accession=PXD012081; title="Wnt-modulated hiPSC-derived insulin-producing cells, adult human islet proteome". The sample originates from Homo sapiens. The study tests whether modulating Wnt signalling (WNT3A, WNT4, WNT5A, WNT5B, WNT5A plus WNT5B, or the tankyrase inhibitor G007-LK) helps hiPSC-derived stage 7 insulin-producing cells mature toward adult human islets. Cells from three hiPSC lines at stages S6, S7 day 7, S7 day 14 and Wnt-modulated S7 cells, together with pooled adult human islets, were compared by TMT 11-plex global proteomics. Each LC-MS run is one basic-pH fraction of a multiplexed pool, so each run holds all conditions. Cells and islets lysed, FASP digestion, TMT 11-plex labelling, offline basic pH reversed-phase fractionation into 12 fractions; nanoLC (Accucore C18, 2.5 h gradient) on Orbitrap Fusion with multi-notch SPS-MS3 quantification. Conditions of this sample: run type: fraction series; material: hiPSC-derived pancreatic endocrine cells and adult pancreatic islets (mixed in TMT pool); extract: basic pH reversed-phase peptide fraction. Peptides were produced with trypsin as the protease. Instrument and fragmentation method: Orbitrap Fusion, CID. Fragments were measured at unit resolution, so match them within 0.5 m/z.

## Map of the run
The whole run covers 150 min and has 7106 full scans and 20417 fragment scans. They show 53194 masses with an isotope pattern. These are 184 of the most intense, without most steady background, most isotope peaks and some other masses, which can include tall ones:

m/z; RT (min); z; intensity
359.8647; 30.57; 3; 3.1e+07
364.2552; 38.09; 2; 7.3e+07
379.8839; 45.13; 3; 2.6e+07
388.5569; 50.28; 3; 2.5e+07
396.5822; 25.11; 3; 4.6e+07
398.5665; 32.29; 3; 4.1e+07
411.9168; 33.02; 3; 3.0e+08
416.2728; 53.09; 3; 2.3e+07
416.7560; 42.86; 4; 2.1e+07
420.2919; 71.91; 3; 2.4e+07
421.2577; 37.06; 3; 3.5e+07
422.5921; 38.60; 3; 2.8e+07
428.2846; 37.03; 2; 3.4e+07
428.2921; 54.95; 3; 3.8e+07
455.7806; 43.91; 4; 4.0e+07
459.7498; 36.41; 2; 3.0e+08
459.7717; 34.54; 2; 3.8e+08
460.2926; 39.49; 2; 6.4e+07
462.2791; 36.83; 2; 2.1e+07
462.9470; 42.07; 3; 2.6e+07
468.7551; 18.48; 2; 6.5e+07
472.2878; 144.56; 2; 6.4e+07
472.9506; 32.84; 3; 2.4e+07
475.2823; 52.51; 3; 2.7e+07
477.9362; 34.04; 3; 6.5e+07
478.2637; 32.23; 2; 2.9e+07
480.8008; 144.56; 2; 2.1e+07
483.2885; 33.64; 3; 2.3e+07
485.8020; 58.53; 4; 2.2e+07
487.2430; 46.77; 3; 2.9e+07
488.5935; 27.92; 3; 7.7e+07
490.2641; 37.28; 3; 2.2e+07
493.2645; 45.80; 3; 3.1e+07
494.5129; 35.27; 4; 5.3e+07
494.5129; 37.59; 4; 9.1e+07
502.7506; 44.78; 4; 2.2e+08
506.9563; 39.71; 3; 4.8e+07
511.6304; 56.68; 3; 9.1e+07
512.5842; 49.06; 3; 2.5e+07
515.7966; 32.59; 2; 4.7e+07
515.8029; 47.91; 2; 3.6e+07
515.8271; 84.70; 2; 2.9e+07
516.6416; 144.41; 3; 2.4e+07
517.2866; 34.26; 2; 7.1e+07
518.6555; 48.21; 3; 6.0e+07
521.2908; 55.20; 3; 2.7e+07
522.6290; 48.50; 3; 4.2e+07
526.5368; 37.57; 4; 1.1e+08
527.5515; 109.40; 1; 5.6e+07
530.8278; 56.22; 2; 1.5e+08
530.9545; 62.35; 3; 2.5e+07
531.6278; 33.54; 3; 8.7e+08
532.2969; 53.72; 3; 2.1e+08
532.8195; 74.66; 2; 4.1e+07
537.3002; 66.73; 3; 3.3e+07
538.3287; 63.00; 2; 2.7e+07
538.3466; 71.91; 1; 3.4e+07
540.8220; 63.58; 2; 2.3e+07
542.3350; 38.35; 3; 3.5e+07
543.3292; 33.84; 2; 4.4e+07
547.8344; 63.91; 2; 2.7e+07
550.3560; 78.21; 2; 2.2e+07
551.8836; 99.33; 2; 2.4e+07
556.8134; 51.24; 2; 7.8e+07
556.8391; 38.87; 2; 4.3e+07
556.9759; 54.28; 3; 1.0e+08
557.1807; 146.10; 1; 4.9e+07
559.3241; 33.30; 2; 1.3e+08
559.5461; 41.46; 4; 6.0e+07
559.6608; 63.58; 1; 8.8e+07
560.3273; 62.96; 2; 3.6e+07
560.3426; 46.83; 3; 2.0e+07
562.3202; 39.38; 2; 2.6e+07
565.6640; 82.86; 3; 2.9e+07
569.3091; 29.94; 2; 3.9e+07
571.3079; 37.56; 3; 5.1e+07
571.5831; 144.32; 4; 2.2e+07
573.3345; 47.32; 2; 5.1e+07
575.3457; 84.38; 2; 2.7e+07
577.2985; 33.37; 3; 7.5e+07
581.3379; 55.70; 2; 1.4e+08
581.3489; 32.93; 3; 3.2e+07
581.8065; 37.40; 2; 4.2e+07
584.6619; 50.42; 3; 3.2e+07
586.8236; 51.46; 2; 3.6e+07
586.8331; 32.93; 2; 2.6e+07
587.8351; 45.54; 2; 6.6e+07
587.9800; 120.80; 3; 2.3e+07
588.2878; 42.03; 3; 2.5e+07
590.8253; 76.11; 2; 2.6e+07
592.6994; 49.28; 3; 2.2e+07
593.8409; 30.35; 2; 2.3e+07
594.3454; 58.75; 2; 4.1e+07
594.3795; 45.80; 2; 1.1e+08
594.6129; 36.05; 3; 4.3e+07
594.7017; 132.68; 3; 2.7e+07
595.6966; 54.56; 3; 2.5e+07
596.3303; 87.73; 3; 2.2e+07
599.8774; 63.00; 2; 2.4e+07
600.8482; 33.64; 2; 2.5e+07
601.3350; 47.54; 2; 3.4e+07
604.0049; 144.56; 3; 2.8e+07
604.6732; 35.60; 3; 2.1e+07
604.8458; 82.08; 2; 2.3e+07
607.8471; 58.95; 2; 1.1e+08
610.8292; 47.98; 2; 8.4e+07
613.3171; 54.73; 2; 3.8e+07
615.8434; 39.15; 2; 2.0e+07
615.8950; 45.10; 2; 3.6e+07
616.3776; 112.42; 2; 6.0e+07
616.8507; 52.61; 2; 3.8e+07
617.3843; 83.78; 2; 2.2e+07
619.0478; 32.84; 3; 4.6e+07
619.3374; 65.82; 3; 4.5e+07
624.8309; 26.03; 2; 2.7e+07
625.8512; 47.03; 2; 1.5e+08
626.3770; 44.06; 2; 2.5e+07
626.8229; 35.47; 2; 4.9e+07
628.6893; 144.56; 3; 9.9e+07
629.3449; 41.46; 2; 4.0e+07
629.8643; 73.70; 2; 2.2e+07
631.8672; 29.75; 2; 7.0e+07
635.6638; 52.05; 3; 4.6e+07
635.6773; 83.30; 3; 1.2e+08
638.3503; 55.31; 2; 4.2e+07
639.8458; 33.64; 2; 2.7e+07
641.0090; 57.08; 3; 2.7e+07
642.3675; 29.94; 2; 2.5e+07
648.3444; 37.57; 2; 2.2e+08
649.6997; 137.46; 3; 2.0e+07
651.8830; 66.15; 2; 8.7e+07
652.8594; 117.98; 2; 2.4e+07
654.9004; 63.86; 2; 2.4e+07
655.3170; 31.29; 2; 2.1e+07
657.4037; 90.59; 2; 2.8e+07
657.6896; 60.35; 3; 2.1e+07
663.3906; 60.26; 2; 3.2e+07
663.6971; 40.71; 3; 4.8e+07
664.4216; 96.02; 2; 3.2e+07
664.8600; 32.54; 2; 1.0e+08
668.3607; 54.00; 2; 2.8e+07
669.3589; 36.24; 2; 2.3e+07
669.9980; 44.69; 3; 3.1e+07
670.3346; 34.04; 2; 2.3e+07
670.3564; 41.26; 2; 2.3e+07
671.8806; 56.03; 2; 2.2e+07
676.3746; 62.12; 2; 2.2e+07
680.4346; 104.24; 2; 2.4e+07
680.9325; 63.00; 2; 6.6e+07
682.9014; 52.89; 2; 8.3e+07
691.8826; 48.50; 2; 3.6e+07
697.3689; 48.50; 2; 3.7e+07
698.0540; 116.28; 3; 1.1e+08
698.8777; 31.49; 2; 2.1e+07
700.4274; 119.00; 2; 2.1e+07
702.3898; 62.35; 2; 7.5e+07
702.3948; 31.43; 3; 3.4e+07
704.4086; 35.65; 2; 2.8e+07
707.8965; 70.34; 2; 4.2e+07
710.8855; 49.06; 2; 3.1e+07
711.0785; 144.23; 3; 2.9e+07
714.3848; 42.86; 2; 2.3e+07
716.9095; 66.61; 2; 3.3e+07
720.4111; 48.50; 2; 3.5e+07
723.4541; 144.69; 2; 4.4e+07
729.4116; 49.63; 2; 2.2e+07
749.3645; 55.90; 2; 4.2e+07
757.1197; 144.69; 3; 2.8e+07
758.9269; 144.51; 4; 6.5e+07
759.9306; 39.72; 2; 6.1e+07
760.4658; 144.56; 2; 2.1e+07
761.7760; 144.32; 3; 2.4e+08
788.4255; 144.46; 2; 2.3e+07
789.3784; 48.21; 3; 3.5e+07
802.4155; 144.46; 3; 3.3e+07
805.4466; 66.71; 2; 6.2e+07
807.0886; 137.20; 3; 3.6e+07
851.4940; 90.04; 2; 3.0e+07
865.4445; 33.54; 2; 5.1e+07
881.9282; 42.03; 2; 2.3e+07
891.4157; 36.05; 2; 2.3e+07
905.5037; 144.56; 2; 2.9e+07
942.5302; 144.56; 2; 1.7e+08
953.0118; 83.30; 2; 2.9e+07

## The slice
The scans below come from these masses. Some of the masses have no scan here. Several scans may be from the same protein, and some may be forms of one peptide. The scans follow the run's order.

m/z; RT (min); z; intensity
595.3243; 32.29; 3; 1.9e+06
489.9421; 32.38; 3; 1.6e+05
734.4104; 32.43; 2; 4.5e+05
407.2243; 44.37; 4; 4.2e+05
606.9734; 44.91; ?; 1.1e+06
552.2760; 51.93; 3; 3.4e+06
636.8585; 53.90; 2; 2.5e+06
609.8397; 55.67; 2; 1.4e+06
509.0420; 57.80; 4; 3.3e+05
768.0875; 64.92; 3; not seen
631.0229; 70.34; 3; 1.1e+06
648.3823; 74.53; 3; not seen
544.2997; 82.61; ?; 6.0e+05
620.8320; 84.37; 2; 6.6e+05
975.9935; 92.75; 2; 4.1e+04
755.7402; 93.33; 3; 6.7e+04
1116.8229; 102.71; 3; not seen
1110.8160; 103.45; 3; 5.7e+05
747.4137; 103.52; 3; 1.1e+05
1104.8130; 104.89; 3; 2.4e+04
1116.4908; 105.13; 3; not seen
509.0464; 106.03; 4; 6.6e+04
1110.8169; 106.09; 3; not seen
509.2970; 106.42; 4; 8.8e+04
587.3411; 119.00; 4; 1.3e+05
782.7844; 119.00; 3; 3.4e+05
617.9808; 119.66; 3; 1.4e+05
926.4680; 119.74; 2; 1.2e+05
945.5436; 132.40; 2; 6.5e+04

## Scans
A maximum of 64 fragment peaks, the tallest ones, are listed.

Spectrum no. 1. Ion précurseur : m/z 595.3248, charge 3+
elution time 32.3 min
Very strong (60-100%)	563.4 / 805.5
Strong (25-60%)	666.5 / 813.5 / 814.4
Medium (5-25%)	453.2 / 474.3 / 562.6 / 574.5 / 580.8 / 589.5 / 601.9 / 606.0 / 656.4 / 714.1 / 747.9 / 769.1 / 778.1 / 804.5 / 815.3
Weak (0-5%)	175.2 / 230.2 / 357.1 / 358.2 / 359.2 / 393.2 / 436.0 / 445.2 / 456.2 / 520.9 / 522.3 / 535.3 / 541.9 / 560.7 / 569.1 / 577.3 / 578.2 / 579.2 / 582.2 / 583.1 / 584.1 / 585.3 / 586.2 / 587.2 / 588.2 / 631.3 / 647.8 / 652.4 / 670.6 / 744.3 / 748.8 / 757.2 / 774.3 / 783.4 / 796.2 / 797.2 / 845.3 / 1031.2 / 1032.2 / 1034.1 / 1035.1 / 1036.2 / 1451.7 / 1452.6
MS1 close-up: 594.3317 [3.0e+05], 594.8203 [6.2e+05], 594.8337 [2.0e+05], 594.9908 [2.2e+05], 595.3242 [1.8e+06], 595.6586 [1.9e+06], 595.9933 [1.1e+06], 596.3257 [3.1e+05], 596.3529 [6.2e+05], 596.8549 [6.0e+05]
Interpretation: (tmt)-QSEGLTK(tmt)EYDR - firm, 99%
Protein: B-cell receptor-associated protein 31 (BCAP31, P51572)
Ions assigned: 175.2 [y1]; 358.2 [b1]; 445.2 [b2]; 453.2 [y3]; 520.9 [y6^2]; 574.5 [b3]; 577.3 [y7^2]; 589.5 [prec-18^3]; 601.9 [b7^2]; 606.0 [y8^2]; 631.3 [b4]; 666.5 [b8^2]; 670.6 [y9^2]; 714.1 [y10^2]; 747.9 [b9^2]; 805.5 [b10^2]; 845.3 [b6]

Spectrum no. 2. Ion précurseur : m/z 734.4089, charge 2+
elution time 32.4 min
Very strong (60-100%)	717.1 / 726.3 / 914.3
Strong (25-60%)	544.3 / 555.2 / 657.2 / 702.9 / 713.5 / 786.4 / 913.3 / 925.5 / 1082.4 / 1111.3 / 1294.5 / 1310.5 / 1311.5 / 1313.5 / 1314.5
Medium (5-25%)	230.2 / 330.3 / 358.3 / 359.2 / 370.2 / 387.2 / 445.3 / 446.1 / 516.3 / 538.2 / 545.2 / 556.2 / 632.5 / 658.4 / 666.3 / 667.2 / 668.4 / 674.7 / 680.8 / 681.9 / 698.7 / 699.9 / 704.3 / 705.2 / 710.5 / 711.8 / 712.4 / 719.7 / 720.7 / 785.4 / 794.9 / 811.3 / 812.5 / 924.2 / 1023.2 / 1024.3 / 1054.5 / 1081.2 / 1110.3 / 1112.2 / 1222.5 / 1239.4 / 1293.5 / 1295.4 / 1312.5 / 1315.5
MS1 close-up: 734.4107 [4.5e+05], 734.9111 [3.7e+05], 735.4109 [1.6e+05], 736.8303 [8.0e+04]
Interpretation: (tmt)-QSVIQQPAPDR - firm, 99%
Protein: Zinc finger and SCAN domain-containing protein 18 (ZSCAN18, Q8TBC5)
Ions assigned: 330.3 [a1]; 358.3 [b1]; 359.2 [b1+i]; 387.2 [y3]; 445.3 [b2]; 516.3 [a3]; 538.2 [y5-17]; 544.3 [b3]; 555.2 [y5]; 657.2 [b4]; 666.3 [y6-17]; 726.3 [prec-17^2]; 785.4 [b5]; 811.3 [y7]; 913.3 [b6]; 924.2 [y8]; 1110.3 [y10]; 1293.5 [b10]

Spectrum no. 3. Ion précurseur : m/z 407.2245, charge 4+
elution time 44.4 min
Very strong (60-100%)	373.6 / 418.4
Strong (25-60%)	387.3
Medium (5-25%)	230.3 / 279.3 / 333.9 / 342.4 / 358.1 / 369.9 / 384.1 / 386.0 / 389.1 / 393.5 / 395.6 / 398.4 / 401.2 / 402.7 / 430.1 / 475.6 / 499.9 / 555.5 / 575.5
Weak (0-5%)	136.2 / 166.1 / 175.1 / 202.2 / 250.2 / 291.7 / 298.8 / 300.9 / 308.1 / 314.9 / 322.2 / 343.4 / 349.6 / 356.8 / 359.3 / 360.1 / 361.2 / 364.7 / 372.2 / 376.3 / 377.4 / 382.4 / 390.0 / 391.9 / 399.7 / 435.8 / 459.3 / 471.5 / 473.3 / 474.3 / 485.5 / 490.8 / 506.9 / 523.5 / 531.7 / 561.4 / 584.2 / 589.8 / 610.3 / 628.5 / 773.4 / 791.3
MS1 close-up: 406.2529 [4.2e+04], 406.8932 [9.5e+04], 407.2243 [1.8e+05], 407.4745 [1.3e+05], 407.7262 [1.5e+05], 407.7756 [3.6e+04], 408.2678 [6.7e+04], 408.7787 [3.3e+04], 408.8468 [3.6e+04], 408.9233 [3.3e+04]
Interpretation: (tmt)-LSPTYPAAHHFR - firm, 99%
Protein: Sphingomyelin phosphodiesterase 2 (SMPD2, O60906)
Ions assigned: 136.2 [imm Y]; 230.3 [y3^2]; 279.3 [y7^3]; 322.2 [y2]; 369.9 [y6^2]; 418.4 [y7^2]; 430.1 [b2]; 459.3 [y3]; 499.9 [y8^2]; 610.3 [b4-18]; 628.5 [b4]; 773.4 [b5-18]

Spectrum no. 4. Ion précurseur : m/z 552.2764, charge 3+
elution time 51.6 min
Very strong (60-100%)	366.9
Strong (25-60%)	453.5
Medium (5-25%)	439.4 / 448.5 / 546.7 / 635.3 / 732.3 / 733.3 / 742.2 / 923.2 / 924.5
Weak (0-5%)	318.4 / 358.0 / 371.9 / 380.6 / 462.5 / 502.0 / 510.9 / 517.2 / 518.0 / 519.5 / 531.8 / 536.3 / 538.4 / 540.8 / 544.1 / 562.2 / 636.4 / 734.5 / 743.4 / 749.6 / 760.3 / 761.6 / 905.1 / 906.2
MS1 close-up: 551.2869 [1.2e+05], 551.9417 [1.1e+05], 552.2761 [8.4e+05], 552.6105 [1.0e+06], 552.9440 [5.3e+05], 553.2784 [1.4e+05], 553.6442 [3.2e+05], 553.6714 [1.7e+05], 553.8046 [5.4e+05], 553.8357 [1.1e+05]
Interpretation: (tmt)-C(cam)GDPTYPPYVTR - good, 90%
Protein: Chymotrypsin-like elastase family member 2A (CELA2A, P08217)
Ions assigned: 366.9 [y6^2]; 448.5 [y7^2]; 453.5 [b6-18^2]; 510.9 [b7^2]; 562.2 [b3]; 635.3 [y5]; 636.4 [y5+i]; 732.3 [y6 or a5]; 760.3 [b5]; 923.2 [b6]

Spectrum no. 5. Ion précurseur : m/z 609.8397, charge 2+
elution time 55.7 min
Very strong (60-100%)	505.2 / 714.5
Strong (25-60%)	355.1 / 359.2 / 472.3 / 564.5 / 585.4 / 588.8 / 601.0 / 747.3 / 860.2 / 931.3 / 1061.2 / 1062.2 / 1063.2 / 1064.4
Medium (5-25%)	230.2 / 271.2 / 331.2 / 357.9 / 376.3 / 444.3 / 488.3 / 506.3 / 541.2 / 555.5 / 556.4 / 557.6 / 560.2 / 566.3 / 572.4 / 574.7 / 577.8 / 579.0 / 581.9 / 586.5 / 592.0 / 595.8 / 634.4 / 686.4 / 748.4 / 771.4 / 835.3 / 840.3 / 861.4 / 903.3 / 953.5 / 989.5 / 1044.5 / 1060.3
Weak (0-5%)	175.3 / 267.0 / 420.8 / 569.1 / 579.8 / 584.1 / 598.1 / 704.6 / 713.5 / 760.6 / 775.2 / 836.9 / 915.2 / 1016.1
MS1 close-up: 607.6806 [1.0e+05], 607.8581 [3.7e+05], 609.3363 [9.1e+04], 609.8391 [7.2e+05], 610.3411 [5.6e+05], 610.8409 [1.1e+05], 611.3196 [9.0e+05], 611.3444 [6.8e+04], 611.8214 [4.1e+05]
Interpretation: (tmt)-EIIEGC(cam)IR - firm, 99%
Protein: Serine/threonine-protein kinase WNK1 (WNK1, Q9H4A3) (or a close relative)
Ions assigned: 175.3 [y1]; 271.2 [y2-17]; 331.2 [a1]; 359.2 [b1]; 444.3 [a2]; 472.3 [b2]; 488.3 [y4-17]; 505.2 [y4]; 506.3 [y4+i]; 557.6 [a3]; 585.4 [b3]; 586.5 [b3+i]; 601.0 [prec-18^2]; 634.4 [y5]; 714.5 [b4]; 747.3 [y6]; 748.4 [y6+i]; 771.4 [b5]; 860.2 [y7]; 861.4 [y7+i]; 931.3 [b6]; 1044.5 [b7]

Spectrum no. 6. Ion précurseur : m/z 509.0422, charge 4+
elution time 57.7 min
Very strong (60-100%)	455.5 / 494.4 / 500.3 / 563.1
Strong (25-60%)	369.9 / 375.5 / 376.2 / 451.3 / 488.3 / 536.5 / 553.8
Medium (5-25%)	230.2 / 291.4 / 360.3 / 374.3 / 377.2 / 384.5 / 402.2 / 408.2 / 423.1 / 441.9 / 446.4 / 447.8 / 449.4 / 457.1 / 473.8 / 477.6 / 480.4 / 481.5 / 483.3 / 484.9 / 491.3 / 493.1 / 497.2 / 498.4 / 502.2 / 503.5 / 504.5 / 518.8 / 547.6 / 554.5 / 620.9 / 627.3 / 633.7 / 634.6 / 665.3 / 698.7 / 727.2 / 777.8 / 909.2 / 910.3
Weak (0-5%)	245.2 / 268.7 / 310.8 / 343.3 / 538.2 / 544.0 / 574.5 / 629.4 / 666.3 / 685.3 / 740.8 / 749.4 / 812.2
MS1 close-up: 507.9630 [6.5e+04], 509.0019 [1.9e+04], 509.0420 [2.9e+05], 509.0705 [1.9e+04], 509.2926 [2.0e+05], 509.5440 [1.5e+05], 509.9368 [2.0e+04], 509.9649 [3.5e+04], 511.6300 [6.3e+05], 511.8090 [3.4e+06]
Interpretation: (tmt)-IHTGEK(tmt)PFEC(cam)K(tmt) - tentative, 50%; else (tmt)-LHTGEK(tmt)PFEC(cam)K(tmt) - tentative, 50%
These differ only by I and L, which have the same mass.
Protein: Zinc finger protein 345 (ZNF345, Q14585) (or a close relative)
Ions assigned (first sequence): 343.3 [b1]; 375.5 [b5-18^2 or b6^3]; 376.2 [y1]; 377.2 [y1+i]; 384.5 [b5^2]; 408.2 [b7^3]; 455.5 [y5^2]; 457.1 [b8^3]; 480.4 [b2]; 481.5 [b2+i]; 500.3 [b9^3]; 504.5 [prec-18^4]; 536.5 [y2]; 563.1 [b6^2]; 633.7 [y6^2]; 665.3 [y3]; 666.3 [y3+i]; 698.7 [y7^2]; 727.2 [y8^2]

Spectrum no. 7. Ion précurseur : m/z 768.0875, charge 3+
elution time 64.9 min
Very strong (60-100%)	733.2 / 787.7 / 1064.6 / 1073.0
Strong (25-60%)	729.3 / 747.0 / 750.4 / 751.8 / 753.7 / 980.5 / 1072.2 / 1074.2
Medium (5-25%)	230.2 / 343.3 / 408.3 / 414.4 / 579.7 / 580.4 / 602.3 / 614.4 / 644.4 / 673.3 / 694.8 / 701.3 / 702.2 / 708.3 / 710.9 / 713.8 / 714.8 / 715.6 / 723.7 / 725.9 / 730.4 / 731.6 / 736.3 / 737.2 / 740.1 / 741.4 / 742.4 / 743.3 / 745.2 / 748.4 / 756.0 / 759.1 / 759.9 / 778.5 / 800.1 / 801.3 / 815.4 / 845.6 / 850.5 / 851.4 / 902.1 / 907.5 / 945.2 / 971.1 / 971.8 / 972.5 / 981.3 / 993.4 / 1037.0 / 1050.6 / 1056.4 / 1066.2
Interpretation: (tmt)-LAAEDATNEK(tmt)QALQGER - firm, 99%
Protein: Neurofilament light polypeptide (NEFL, P07196)
Ions assigned: 343.3 [b1]; 414.4 [b2]; 579.7 [y8^2]; 602.3 [y5]; 614.4 [b4]; 644.4 [y9^2]; 673.3 [y6]; 729.3 [b5]; 730.4 [b5+i]; 751.8 [y11^2 or b10^2]; 778.5 [y12-18^2]; 787.7 [y12^2]; 801.3 [y7]; 815.4 [b11^2]; 851.4 [b12^2]; 907.5 [b13^2]; 945.2 [y15^2]; 980.5 [y16^2]; 1064.6 [b16^2]

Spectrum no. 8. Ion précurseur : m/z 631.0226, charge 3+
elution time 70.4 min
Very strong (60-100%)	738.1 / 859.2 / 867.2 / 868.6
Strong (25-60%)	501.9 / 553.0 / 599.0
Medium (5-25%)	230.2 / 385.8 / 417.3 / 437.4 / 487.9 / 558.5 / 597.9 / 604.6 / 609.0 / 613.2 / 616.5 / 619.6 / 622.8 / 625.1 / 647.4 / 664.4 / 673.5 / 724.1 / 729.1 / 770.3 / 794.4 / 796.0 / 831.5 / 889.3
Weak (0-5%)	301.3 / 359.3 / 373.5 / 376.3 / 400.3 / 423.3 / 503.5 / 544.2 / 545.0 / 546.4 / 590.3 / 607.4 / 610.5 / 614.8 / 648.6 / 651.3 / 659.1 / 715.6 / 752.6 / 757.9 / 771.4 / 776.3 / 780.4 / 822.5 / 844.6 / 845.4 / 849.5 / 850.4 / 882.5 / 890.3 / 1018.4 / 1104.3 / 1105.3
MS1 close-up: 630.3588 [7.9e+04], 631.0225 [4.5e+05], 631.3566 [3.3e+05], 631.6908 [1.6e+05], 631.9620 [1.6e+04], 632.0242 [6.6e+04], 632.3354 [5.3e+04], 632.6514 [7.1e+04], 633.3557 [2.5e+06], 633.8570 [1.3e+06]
Interpretation: (tmt)-ASK(tmt)QELETELER - firm, 99%
Protein: Golgin subfamily A member 5 (GOLGA5, Q8TBA6)
Ions assigned: 301.3 [b1]; 417.3 [y3]; 501.9 [b5^2 or y10^3]; 546.4 [y4]; 558.5 [b6^2]; 622.8 [b7^2]; 647.4 [y5]; 648.6 [y5+i]; 673.5 [b8^2]; 729.1 [b9-18^2]; 738.1 [b9^2]; 752.6 [y10^2]; 776.3 [y6]; 794.4 [b10^2]; 796.0 [y11^2]; 859.2 [b11^2]; 889.3 [y7]; 890.3 [y7+i]; 1018.4 [y8]

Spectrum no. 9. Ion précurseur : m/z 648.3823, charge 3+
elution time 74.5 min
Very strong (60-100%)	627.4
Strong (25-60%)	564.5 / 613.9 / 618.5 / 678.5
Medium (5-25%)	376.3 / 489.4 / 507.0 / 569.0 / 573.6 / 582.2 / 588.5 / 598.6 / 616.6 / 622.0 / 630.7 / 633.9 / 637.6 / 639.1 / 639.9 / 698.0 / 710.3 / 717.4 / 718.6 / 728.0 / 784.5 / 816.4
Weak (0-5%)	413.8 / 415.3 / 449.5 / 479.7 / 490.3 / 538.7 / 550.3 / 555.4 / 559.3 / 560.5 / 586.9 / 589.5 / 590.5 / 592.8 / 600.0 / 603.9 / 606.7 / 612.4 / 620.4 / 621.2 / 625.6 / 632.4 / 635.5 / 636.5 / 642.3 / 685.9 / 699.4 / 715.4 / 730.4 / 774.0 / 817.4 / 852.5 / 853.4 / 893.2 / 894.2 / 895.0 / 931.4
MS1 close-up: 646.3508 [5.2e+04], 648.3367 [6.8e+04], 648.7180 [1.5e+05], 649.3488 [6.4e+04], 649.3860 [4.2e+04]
Interpretation: (tmt)-RAAAVQADDVEVLK(tmt) - firm, 99%
Protein: Integrator complex subunit 1 (INTS1, Q8N201)
Ions assigned: 376.3 [y1]; 489.4 [y2]; 490.3 [y2+i]; 507.0 [b8^2]; 564.5 [b9^2]; 588.5 [y3]; 589.5 [y3+i]; 613.9 [b10^2]; 678.5 [b11^2]; 717.4 [y4]; 728.0 [b12^2]; 784.5 [b13^2]

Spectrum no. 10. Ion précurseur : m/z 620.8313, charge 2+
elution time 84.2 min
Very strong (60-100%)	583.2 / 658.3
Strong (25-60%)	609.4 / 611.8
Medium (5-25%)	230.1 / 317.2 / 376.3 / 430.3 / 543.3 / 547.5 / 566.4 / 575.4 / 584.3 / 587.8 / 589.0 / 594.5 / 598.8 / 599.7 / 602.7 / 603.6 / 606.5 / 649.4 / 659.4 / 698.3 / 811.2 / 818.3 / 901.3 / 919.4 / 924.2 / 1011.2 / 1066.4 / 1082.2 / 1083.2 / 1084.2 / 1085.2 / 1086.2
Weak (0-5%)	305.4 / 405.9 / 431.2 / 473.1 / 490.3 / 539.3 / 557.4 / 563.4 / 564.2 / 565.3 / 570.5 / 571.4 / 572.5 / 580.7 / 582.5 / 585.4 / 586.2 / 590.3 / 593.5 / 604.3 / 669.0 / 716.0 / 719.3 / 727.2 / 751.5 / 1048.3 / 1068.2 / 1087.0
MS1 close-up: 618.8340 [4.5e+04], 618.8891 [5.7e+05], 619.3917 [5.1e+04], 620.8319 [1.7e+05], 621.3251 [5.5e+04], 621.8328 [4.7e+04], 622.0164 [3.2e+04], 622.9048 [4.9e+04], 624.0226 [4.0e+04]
Interpretation: (tmt)-SLLDC(cam)TFR - firm, 99%
Protein: Mediator of RNA polymerase II transcription subunit 14 (MED14, O60244)
Ions assigned: 317.2 [b1]; 430.3 [b2]; 431.2 [b2+i]; 543.3 [b3]; 583.2 [y4]; 584.3 [y4+i]; 611.8 [prec-18^2]; 658.3 [b4]; 659.4 [b4+i]; 698.3 [y5]; 811.2 [y6]; 901.3 [b6-18]; 919.4 [b6]; 1066.4 [b7]

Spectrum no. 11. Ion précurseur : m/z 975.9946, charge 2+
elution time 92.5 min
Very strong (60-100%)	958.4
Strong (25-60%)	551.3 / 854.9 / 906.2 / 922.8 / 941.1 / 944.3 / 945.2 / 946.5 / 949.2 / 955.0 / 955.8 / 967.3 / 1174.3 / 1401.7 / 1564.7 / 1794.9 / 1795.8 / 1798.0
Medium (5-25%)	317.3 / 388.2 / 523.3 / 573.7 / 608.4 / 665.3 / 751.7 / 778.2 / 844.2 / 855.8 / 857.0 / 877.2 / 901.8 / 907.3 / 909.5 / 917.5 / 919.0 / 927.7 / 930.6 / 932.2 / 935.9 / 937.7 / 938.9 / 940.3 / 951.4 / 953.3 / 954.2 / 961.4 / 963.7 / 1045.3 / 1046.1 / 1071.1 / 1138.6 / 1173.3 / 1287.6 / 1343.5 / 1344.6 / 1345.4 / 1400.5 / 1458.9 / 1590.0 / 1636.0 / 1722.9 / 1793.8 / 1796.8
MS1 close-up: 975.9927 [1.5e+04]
Interpretation: (tmt)-SAYGGLQTSSYLMSTR - firm, 99%
Protein: Neurofilament light polypeptide (NEFL, P07196)
Ions assigned: 317.3 [b1]; 388.2 [b2]; 523.3 [a3 or y9^2]; 551.3 [b3]; 608.4 [b4]; 665.3 [b5]; 778.2 [b6]; 906.2 [b7]; 944.3 [y8]; 967.3 [prec-18^2]; 1045.3 [y9]; 1173.3 [y10]; 1343.5 [y12]; 1344.6 [b11]; 1345.4 [b11+i]; 1400.5 [y13]

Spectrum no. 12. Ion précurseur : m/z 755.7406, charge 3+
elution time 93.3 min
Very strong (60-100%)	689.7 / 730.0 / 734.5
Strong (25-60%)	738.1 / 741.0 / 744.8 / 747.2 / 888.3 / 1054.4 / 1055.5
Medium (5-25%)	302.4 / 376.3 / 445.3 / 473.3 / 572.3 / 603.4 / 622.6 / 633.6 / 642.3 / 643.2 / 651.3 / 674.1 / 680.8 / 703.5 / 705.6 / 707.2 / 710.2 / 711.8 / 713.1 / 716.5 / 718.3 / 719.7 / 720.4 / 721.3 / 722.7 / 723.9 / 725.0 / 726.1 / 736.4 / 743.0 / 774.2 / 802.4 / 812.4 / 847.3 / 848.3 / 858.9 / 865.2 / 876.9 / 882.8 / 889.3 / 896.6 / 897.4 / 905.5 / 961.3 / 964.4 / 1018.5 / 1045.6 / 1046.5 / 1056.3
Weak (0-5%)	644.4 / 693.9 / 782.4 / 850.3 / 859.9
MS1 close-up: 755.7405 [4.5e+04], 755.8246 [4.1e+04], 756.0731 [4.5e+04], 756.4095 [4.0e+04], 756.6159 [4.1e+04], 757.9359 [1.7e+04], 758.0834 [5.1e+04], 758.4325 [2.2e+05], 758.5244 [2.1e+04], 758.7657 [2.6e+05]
Interpretation: (tmt)-N(deam)QVAMNPTNTVFDAK(tmt)R - fair, 65%; else (tmt)-NQ(deam)VAMNPTNTVFDAK(tmt)R - speculative, 20%; else (tmt)-NQVAMN(deam)PTNTVFDAK(tmt)R - speculative, 10%
These differ only in where the modification sits.
Protein: Heat shock cognate 71 kDa protein (HSPA8, P11142)
Ions assigned (first sequence): 473.3 [b2]; 572.3 [b3]; 643.2 [b4]; 651.3 [b10^2]; 680.8 [y10-17^2 or y10-18^2]; 689.7 [y10^2]; 718.3 [y4]; 774.2 [b5]; 847.3 [y13^2]; 888.3 [b6]; 889.3 [b6+i]; 897.4 [y14^2]; 964.4 [y6]; 1046.5 [b15^2]

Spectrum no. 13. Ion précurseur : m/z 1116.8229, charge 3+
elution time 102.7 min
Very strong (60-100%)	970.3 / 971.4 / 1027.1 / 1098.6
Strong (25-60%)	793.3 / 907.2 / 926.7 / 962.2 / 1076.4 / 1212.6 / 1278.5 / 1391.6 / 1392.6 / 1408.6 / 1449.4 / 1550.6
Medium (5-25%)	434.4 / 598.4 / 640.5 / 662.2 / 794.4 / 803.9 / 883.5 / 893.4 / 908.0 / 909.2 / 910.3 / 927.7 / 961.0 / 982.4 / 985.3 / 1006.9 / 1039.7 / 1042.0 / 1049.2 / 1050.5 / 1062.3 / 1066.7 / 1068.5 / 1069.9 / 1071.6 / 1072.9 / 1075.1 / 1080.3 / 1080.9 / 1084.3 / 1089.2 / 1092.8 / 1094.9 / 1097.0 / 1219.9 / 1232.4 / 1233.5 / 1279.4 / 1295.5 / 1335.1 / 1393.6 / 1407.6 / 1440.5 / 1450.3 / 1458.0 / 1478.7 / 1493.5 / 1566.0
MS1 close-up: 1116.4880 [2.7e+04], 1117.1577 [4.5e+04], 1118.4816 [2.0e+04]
Interpretation: (tmt)-TSMIC(cam)AGGDGVISSC(cam)NGDSGGP(ox)LNC(cam)QASDGR with an M+3 precursor - tentative, 50%
Protein: Chymotrypsin-like elastase family member 2A (CELA2A, P08217), if the peptide is right
Ions assigned: 662.2 [b4]; 793.3 [y7]; 893.4 [b6]; 907.2 [y8]; 1084.3 [y21^2]; 1219.9 [b23^2]; 1278.5 [b11]; 1279.4 [b11+i]; 1391.6 [b12]; 1392.6 [b12+i]; 1449.4 [y14]; 1450.3 [y14+i]; 1478.7 [b13]

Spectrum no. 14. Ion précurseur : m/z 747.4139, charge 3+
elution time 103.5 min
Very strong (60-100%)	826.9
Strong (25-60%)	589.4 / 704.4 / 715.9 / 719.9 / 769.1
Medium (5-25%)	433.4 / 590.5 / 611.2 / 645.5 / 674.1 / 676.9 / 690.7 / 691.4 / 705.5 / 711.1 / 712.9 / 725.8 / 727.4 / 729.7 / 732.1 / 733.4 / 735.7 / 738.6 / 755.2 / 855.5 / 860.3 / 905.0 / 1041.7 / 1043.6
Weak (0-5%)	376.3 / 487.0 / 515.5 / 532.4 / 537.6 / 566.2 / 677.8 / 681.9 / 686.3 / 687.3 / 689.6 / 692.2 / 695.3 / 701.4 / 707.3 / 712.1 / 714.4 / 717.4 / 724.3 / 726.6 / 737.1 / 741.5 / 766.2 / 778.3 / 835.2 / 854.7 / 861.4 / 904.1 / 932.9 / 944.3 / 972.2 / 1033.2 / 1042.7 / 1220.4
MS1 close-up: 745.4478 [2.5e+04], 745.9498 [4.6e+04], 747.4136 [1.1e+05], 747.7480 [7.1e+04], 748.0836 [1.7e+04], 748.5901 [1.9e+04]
Interpretation: (tmt)-QRPYVVTFC(cam)GVN(deam)GVGK(tmt) - firm, 98%
Protein: Signal recognition particle receptor subunit alpha (SRPRA, P08240)
Ions assigned: 376.3 [y1]; 433.4 [y2]; 532.4 [y3]; 589.4 [y4]; 590.5 [y4+i]; 611.2 [b3 or b8^2]; 704.4 [y5]; 705.5 [y5+i]; 769.1 [b11^2]; 826.9 [b12^2]; 860.3 [y7]; 861.4 [y7+i]

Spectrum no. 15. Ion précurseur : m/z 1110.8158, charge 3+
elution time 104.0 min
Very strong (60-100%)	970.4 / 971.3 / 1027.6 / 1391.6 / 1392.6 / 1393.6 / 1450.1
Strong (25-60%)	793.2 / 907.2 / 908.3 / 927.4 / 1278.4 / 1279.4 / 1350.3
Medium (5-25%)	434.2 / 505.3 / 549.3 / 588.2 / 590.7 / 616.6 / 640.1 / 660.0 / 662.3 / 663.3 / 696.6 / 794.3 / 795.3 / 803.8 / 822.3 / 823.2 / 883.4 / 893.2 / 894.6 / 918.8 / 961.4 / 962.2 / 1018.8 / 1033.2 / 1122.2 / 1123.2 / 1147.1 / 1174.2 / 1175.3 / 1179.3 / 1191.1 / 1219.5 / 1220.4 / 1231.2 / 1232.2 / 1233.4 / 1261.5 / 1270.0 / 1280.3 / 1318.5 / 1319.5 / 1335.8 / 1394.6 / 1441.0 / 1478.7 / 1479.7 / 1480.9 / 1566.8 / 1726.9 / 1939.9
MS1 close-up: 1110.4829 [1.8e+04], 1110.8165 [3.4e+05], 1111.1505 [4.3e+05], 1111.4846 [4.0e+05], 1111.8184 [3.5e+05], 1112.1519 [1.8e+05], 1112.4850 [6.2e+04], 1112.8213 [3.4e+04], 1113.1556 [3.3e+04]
Interpretation: (tmt)-TSMIC(cam)AGGDGVISSC(cam)N(deam)GDSGGPLNC(cam)QASDGR - tentative, 50%; else (tmt)-TSMIC(cam)AGGDGVISSC(cam)NGDSGGPLN(deam)C(cam)QASDGR - speculative, 25%; else (tmt)-TSMIC(cam)AGGDGVISSC(cam)NGDSGGPLNC(cam)Q(deam)ASDGR - speculative, 5%
These differ only in where the modification sits.
Protein: Chymotrypsin-like elastase family member 2A (CELA2A, P08217), if the peptide is right
Ions assigned (first sequence): 434.2 [y4]; 505.3 [y5]; 549.3 [b3]; 660.0 [y13^2]; 662.3 [b4]; 663.3 [b4+i]; 793.2 [y7]; 794.3 [y7+i]; 803.8 [y16^2]; 822.3 [b5]; 823.2 [b5+i]; 883.4 [y17^2]; 893.2 [b6]; 907.2 [y8]; 908.3 [y8+i]; 961.4 [y19-18^2]; 970.4 [y19^2]; 1122.2 [b9]; 1147.1 [b22-18^2]; 1174.2 [y11]; 1175.3 [y11+i]; 1179.3 [b10]; 1191.1 [y24^2]; 1219.5 [y25^2]; 1231.2 [y12]; 1270.0 [b24^2]; 1278.4 [b11]; 1279.4 [b11+i]; 1318.5 [y13]; 1319.5 [y13+i]; 1391.6 [b12 or y28^2]; 1478.7 [b13]

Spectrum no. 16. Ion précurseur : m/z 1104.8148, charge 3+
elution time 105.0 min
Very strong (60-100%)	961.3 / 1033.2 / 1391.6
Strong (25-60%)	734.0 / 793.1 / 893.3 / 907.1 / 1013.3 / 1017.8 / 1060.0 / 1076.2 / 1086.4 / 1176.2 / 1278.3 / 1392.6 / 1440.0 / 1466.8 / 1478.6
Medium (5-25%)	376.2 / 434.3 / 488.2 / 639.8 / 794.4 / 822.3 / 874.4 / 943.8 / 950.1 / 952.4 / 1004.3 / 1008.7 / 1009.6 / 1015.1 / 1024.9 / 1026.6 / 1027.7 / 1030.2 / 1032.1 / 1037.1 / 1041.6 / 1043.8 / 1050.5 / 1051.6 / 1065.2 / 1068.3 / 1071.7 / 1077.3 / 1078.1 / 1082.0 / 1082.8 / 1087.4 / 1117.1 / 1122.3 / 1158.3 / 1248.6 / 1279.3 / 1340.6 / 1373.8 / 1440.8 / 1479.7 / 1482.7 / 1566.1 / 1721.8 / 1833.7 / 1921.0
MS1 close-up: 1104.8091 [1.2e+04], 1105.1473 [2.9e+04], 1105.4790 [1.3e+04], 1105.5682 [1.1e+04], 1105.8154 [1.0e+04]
Interpretation: (tmt)-TSMIC(cam)AGGDGVISSC(cam)N(-nh3)GDSGGPLNC(cam)QASDGR - speculative, 35%
Protein: Chymotrypsin-like elastase family member 2A (CELA2A, P08217), if the peptide is right
Ions assigned: 639.8 [b11^2]; 793.1 [y7]; 822.3 [b5]; 874.4 [y17^2]; 893.3 [b6]; 907.1 [y8]; 952.4 [y19-18^2]; 961.3 [y19^2]; 1017.8 [y20^2]; 1041.6 [b19^2]; 1117.1 [y10]; 1122.3 [b9]; 1278.3 [b11]; 1279.3 [b11+i]; 1340.6 [b25^2]; 1391.6 [b12]; 1392.6 [b12+i]; 1440.0 [b27^2]; 1478.6 [b13]; 1479.7 [b13+i]

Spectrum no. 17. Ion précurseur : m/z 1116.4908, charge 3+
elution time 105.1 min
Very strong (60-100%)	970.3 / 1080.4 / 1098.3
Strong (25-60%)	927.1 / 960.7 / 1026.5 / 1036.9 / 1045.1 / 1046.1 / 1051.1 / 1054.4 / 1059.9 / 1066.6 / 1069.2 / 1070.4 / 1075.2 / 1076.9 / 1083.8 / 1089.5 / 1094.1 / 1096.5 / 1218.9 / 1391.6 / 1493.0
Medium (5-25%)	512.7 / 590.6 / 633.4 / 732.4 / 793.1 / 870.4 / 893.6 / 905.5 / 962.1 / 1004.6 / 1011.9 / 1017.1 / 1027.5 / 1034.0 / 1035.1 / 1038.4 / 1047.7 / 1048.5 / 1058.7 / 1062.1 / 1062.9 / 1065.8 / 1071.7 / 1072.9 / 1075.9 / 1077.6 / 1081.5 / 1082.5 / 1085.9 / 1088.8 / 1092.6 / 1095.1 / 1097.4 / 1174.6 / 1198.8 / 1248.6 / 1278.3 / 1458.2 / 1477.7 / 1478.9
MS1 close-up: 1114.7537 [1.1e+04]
Interpretation: (tmt)-TSM(ox)IC(cam)AGGDGVISSC(cam)NGDSGGPLNC(cam)QASDGR with an M+2 precursor - tentative, 40%; else (tmt)-TSMIC(cam)AGGDGVISSC(cam)NGDSGGP(ox)LNC(cam)QASDGR with an M+2 precursor - speculative, 15%
These differ only in where the modification sits.
Protein: Chymotrypsin-like elastase family member 2A (CELA2A, P08217), if the peptide is right
Ions assigned (first sequence): 633.4 [y6]; 793.1 [y7]; 970.3 [y19^2]; 1026.5 [y20^2]; 1075.9 [y21^2]; 1077.6 [b20-18^2]; 1174.6 [y11]; 1218.9 [y25^2]

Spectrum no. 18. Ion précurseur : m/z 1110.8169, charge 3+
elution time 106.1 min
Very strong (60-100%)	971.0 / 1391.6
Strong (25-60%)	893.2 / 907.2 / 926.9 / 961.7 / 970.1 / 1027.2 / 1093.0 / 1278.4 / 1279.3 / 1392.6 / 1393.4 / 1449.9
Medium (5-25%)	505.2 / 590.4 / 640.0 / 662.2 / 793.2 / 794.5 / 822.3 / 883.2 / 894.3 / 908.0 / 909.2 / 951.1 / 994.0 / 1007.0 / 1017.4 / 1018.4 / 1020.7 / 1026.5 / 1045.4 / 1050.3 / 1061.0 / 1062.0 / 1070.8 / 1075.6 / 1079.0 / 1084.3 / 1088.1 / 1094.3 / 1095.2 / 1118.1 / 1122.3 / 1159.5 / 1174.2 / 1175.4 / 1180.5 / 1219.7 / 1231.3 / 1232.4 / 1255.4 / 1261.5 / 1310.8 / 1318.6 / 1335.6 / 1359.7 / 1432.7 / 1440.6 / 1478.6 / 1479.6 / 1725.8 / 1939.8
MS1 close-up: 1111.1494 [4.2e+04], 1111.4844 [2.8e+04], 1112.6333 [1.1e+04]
Interpretation: (tmt)-TSMIC(cam)AGGDGVISSC(cam)N(deam)GDSGGPLNC(cam)QASDGR - good, 90%
Protein: Chymotrypsin-like elastase family member 2A (CELA2A, P08217)
Ions assigned: 505.2 [y5]; 662.2 [b4]; 793.2 [y7]; 822.3 [b5]; 883.2 [y17^2]; 893.2 [b6]; 894.3 [b6+i]; 907.2 [y8]; 908.0 [y8+i]; 926.9 [y18^2]; 970.1 [y19^2]; 1007.0 [b18^2]; 1027.2 [y20^2]; 1050.3 [b19^2]; 1079.0 [b20^2]; 1122.3 [b9]; 1174.2 [y11]; 1219.7 [y25^2]; 1231.3 [y12]; 1232.4 [y12+i]; 1255.4 [y26^2]; 1278.4 [b11]; 1279.3 [b11+i]; 1318.6 [y13]; 1391.6 [y28^2 or b12]; 1478.6 [b13]; 1479.6 [b13+i]; 1725.8 [b15]

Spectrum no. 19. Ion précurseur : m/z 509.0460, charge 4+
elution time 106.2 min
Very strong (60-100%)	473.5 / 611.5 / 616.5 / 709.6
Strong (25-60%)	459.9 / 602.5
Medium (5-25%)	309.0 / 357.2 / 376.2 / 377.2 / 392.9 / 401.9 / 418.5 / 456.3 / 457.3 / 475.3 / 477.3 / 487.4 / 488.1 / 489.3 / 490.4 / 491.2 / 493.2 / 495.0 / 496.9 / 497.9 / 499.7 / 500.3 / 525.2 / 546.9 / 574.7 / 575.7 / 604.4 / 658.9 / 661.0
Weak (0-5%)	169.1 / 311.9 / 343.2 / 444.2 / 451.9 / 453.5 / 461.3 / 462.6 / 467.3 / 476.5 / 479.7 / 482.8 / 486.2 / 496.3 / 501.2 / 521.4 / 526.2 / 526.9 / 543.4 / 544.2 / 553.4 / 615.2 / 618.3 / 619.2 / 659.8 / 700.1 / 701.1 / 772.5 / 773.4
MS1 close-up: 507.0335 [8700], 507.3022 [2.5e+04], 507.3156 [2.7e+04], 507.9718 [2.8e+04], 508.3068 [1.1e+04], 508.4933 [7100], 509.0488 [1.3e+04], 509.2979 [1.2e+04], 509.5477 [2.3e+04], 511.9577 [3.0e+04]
Interpretation: (tmt)-LLC(cam)PVETHHIDIK(tmt) - firm, 99%
Protein: von Willebrand factor A domain-containing protein 8 (VWA8, A3KMH1)
Ions assigned: 343.2 [b1]; 376.2 [y1]; 377.2 [y1+i]; 456.3 [b2]; 457.3 [b2+i]; 473.5 [y10^3]; 487.4 [y6-18^2]; 489.3 [y2]; 496.3 [y6^2]; 546.9 [y7^2]; 602.5 [y8-18^2]; 604.4 [y3]; 611.5 [y8^2]; 658.9 [b9^2]; 661.0 [y9^2]; 709.6 [y10^2]

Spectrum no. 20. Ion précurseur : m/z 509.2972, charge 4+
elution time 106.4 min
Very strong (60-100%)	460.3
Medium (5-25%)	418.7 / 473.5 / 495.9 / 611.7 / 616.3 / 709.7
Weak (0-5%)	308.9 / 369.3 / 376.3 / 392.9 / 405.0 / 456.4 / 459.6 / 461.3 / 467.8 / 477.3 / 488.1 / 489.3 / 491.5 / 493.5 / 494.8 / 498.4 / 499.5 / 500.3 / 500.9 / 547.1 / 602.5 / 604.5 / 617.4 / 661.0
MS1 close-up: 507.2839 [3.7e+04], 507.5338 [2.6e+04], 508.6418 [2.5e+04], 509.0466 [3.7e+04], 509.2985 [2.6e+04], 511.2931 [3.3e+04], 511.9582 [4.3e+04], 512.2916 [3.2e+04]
Interpretation: (tmt)-LLC(cam)PVETHHIDIK(tmt) with an M+1 precursor - firm, 99%
Protein: von Willebrand factor A domain-containing protein 8 (VWA8, A3KMH1)
Ions assigned: 456.4 [b2]; 473.5 [y10^3]; 547.1 [y7^2]; 611.7 [y8^2]; 616.3 [b3]; 617.4 [b3+i]; 709.7 [y10^2]

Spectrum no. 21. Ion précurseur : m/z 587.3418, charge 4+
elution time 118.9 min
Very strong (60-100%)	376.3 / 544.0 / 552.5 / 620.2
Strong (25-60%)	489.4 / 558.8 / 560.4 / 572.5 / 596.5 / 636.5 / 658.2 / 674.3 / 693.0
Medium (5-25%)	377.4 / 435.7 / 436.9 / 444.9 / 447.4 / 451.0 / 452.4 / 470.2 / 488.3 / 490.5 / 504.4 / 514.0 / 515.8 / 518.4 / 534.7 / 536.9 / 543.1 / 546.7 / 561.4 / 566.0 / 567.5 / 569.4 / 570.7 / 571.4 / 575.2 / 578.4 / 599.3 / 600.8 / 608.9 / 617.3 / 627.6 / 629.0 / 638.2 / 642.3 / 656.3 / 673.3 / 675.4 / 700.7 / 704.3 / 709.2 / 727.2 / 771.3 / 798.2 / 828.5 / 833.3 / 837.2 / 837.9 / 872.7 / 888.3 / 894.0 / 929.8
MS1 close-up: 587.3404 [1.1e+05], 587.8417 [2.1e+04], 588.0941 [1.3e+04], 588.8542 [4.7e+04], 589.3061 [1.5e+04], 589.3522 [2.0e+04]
Interpretation: (tmt)-VELAEEDDGEK(tmt)IAIK(tmt) - firm, 99%
Protein: Serine/threonine-protein kinase WNK1 (WNK1, Q9H4A3)
Ions assigned: 376.3 [y1]; 377.4 [y1+i]; 489.4 [y2]; 490.5 [y2+i]; 560.4 [y3]; 561.4 [y3+i]; 566.0 [b8^2]; 571.4 [b3]; 608.9 [y7^2]; 642.3 [b4]; 771.3 [b5]; 837.9 [b11^2]; 894.0 [b12^2]; 929.8 [b13^2]

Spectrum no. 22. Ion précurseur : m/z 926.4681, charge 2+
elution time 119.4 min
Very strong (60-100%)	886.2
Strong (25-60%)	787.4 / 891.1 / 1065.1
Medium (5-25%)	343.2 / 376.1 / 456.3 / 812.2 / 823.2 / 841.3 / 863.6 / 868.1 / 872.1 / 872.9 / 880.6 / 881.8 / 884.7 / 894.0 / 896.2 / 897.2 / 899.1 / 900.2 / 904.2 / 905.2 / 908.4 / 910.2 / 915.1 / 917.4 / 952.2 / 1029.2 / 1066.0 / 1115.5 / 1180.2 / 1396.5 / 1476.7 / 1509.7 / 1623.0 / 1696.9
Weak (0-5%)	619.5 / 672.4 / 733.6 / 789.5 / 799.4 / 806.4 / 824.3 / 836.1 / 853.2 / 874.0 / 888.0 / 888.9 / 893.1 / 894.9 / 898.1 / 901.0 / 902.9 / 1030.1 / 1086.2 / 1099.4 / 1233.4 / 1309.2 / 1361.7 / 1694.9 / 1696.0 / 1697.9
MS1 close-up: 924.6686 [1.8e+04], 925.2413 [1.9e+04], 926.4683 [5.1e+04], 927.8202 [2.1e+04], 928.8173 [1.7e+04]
Interpretation: (tmt)-LLSEDIEGFQDSNR - firm, 99%
Protein: Hephaestin (HEPH, Q9BQS7)
Ions assigned: 343.2 [b1]; 376.1 [y3]; 456.3 [b2]; 672.4 [b4]; 787.4 [b5]; 823.2 [y7]; 824.3 [y7+i]; 900.2 [b6]; 917.4 [prec-18^2]; 952.2 [y8]; 1029.2 [b7]; 1030.1 [b7+i]; 1065.1 [y9]; 1066.0 [y9+i]; 1180.2 [y10]; 1361.7 [b10]; 1396.5 [y12]; 1476.7 [b11]; 1509.7 [y13]

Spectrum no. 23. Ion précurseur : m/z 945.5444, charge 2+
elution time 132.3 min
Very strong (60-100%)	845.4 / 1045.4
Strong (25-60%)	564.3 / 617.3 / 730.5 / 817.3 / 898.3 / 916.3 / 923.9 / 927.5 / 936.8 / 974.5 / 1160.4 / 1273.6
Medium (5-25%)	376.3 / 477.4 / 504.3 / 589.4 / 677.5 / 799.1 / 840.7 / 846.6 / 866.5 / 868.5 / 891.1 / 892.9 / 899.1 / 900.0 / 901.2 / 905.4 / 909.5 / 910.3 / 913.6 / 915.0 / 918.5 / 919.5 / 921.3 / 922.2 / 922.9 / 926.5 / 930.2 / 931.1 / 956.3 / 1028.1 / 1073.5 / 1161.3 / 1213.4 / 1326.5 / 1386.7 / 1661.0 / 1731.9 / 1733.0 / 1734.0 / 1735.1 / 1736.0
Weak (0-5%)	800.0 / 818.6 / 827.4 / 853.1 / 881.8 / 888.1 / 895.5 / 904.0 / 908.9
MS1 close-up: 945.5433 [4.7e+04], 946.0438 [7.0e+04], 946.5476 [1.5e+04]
Interpretation: (tmt)-NC(cam)LLSVEPAISTK(tmt) - firm, 99%
Protein: Tubulin--tyrosine ligase (TTL, Q8NG68)
Ions assigned: 376.3 [y1]; 477.4 [y2]; 504.3 [b2]; 564.3 [y3]; 617.3 [b3]; 677.5 [y4]; 730.5 [b4]; 799.1 [b5-18]; 800.0 [b5-18+i]; 817.3 [b5]; 827.4 [y6-18]; 845.4 [y6]; 898.3 [b6-18]; 899.1 [b6-18+i]; 916.3 [b6]; 936.8 [prec-18^2]; 956.3 [y7-18]; 974.5 [y7]; 1045.4 [b7]; 1073.5 [y8]; 1160.4 [y9]; 1161.3 [y9+i]; 1213.4 [b9]; 1273.6 [y10]; 1326.5 [b10]; 1386.7 [y11]

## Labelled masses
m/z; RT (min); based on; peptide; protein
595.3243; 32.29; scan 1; (tmt)-QSEGLTK(tmt)EYDR; BCAP31
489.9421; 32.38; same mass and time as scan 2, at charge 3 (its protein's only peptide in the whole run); (tmt)-QSVIQQPAPDR; ZSCAN18 (rests on one peptide)
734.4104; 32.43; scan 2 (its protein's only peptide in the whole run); (tmt)-QSVIQQPAPDR; ZSCAN18 (rests on one peptide)
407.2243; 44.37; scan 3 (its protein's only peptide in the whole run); (tmt)-LSPTYPAAHHFR; SMPD2 (rests on one peptide)
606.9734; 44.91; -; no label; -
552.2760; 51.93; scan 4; (tmt)-C(cam)GDPTYPPYVTR; CELA2A
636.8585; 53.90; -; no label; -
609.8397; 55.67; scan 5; (tmt)-EIIEGC(cam)IR; WNK1 (or a close relative)
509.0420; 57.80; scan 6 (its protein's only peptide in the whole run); (tmt)-IHTGEK(tmt)PFEC(cam)K(tmt) (I or L uncertain); ZNF345 (or a close relative) (rests on one peptide)
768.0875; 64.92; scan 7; (tmt)-LAAEDATNEK(tmt)QALQGER; NEFL
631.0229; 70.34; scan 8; (tmt)-ASK(tmt)QELETELER; GOLGA5
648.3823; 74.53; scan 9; (tmt)-RAAAVQADDVEVLK(tmt); INTS1
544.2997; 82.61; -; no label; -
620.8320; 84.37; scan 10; (tmt)-SLLDC(cam)TFR; MED14
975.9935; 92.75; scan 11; (tmt)-SAYGGLQTSSYLMSTR; NEFL
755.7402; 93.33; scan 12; (tmt)-N(deam)QVAMNPTNTVFDAK(tmt)R (site uncertain); HSPA8
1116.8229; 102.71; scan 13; (tmt)-TSMIC(cam)AGGDGVISSC(cam)NGDSGGP(ox)LNC(cam)QASDGR with an M+3 precursor (uncertain); CELA2A, if the peptide is right
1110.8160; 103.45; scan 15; (tmt)-TSMIC(cam)AGGDGVISSC(cam)N(deam)GDSGGPLNC(cam)QASDGR (only a guess); CELA2A, if the peptide is right
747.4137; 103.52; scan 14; (tmt)-QRPYVVTFC(cam)GVN(deam)GVGK(tmt); SRPRA
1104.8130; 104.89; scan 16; (tmt)-TSMIC(cam)AGGDGVISSC(cam)N(-nh3)GDSGGPLNC(cam)QASDGR (only a guess); CELA2A, if the peptide is right
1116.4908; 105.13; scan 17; (tmt)-TSM(ox)IC(cam)AGGDGVISSC(cam)NGDSGGPLNC(cam)QASDGR with an M+2 precursor (only a guess); CELA2A, if the peptide is right
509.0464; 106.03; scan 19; (tmt)-LLC(cam)PVETHHIDIK(tmt); VWA8
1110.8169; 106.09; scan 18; (tmt)-TSMIC(cam)AGGDGVISSC(cam)N(deam)GDSGGPLNC(cam)QASDGR; CELA2A
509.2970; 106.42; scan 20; (tmt)-LLC(cam)PVETHHIDIK(tmt) with an M+1 precursor; VWA8
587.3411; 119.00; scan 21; (tmt)-VELAEEDDGEK(tmt)IAIK(tmt); WNK1
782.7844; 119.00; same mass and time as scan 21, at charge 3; (tmt)-VELAEEDDGEK(tmt)IAIK(tmt); WNK1
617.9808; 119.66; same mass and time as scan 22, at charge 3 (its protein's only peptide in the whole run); (tmt)-LLSEDIEGFQDSNR; HEPH (rests on one peptide)
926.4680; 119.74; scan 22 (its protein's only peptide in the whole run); (tmt)-LLSEDIEGFQDSNR; HEPH (rests on one peptide)
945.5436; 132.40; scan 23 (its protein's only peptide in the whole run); (tmt)-NC(cam)LLSVEPAISTK(tmt); TTL (rests on one peptide)

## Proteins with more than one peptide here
- Scans 4 and 18: 2 peptides of Chymotrypsin-like elastase family member 2A (CELA2A, P08217). These scans cover residues 17-28 and 198-228 of its 269 residues. Scans 13, 15, 16 and 17 may belong here too.
- Scans 5 and 21: 2 peptides of Serine/threonine-protein kinase WNK1 (WNK1, Q9H4A3). These scans cover residues 454-461 and 487-501 of its 2382 residues. 1 of the peptides could also come from a close relative.
- Scans 7 and 11: 2 peptides of Neurofilament light polypeptide (NEFL, P07196). These scans cover residues 148-164 and 422-437 of its 543 residues.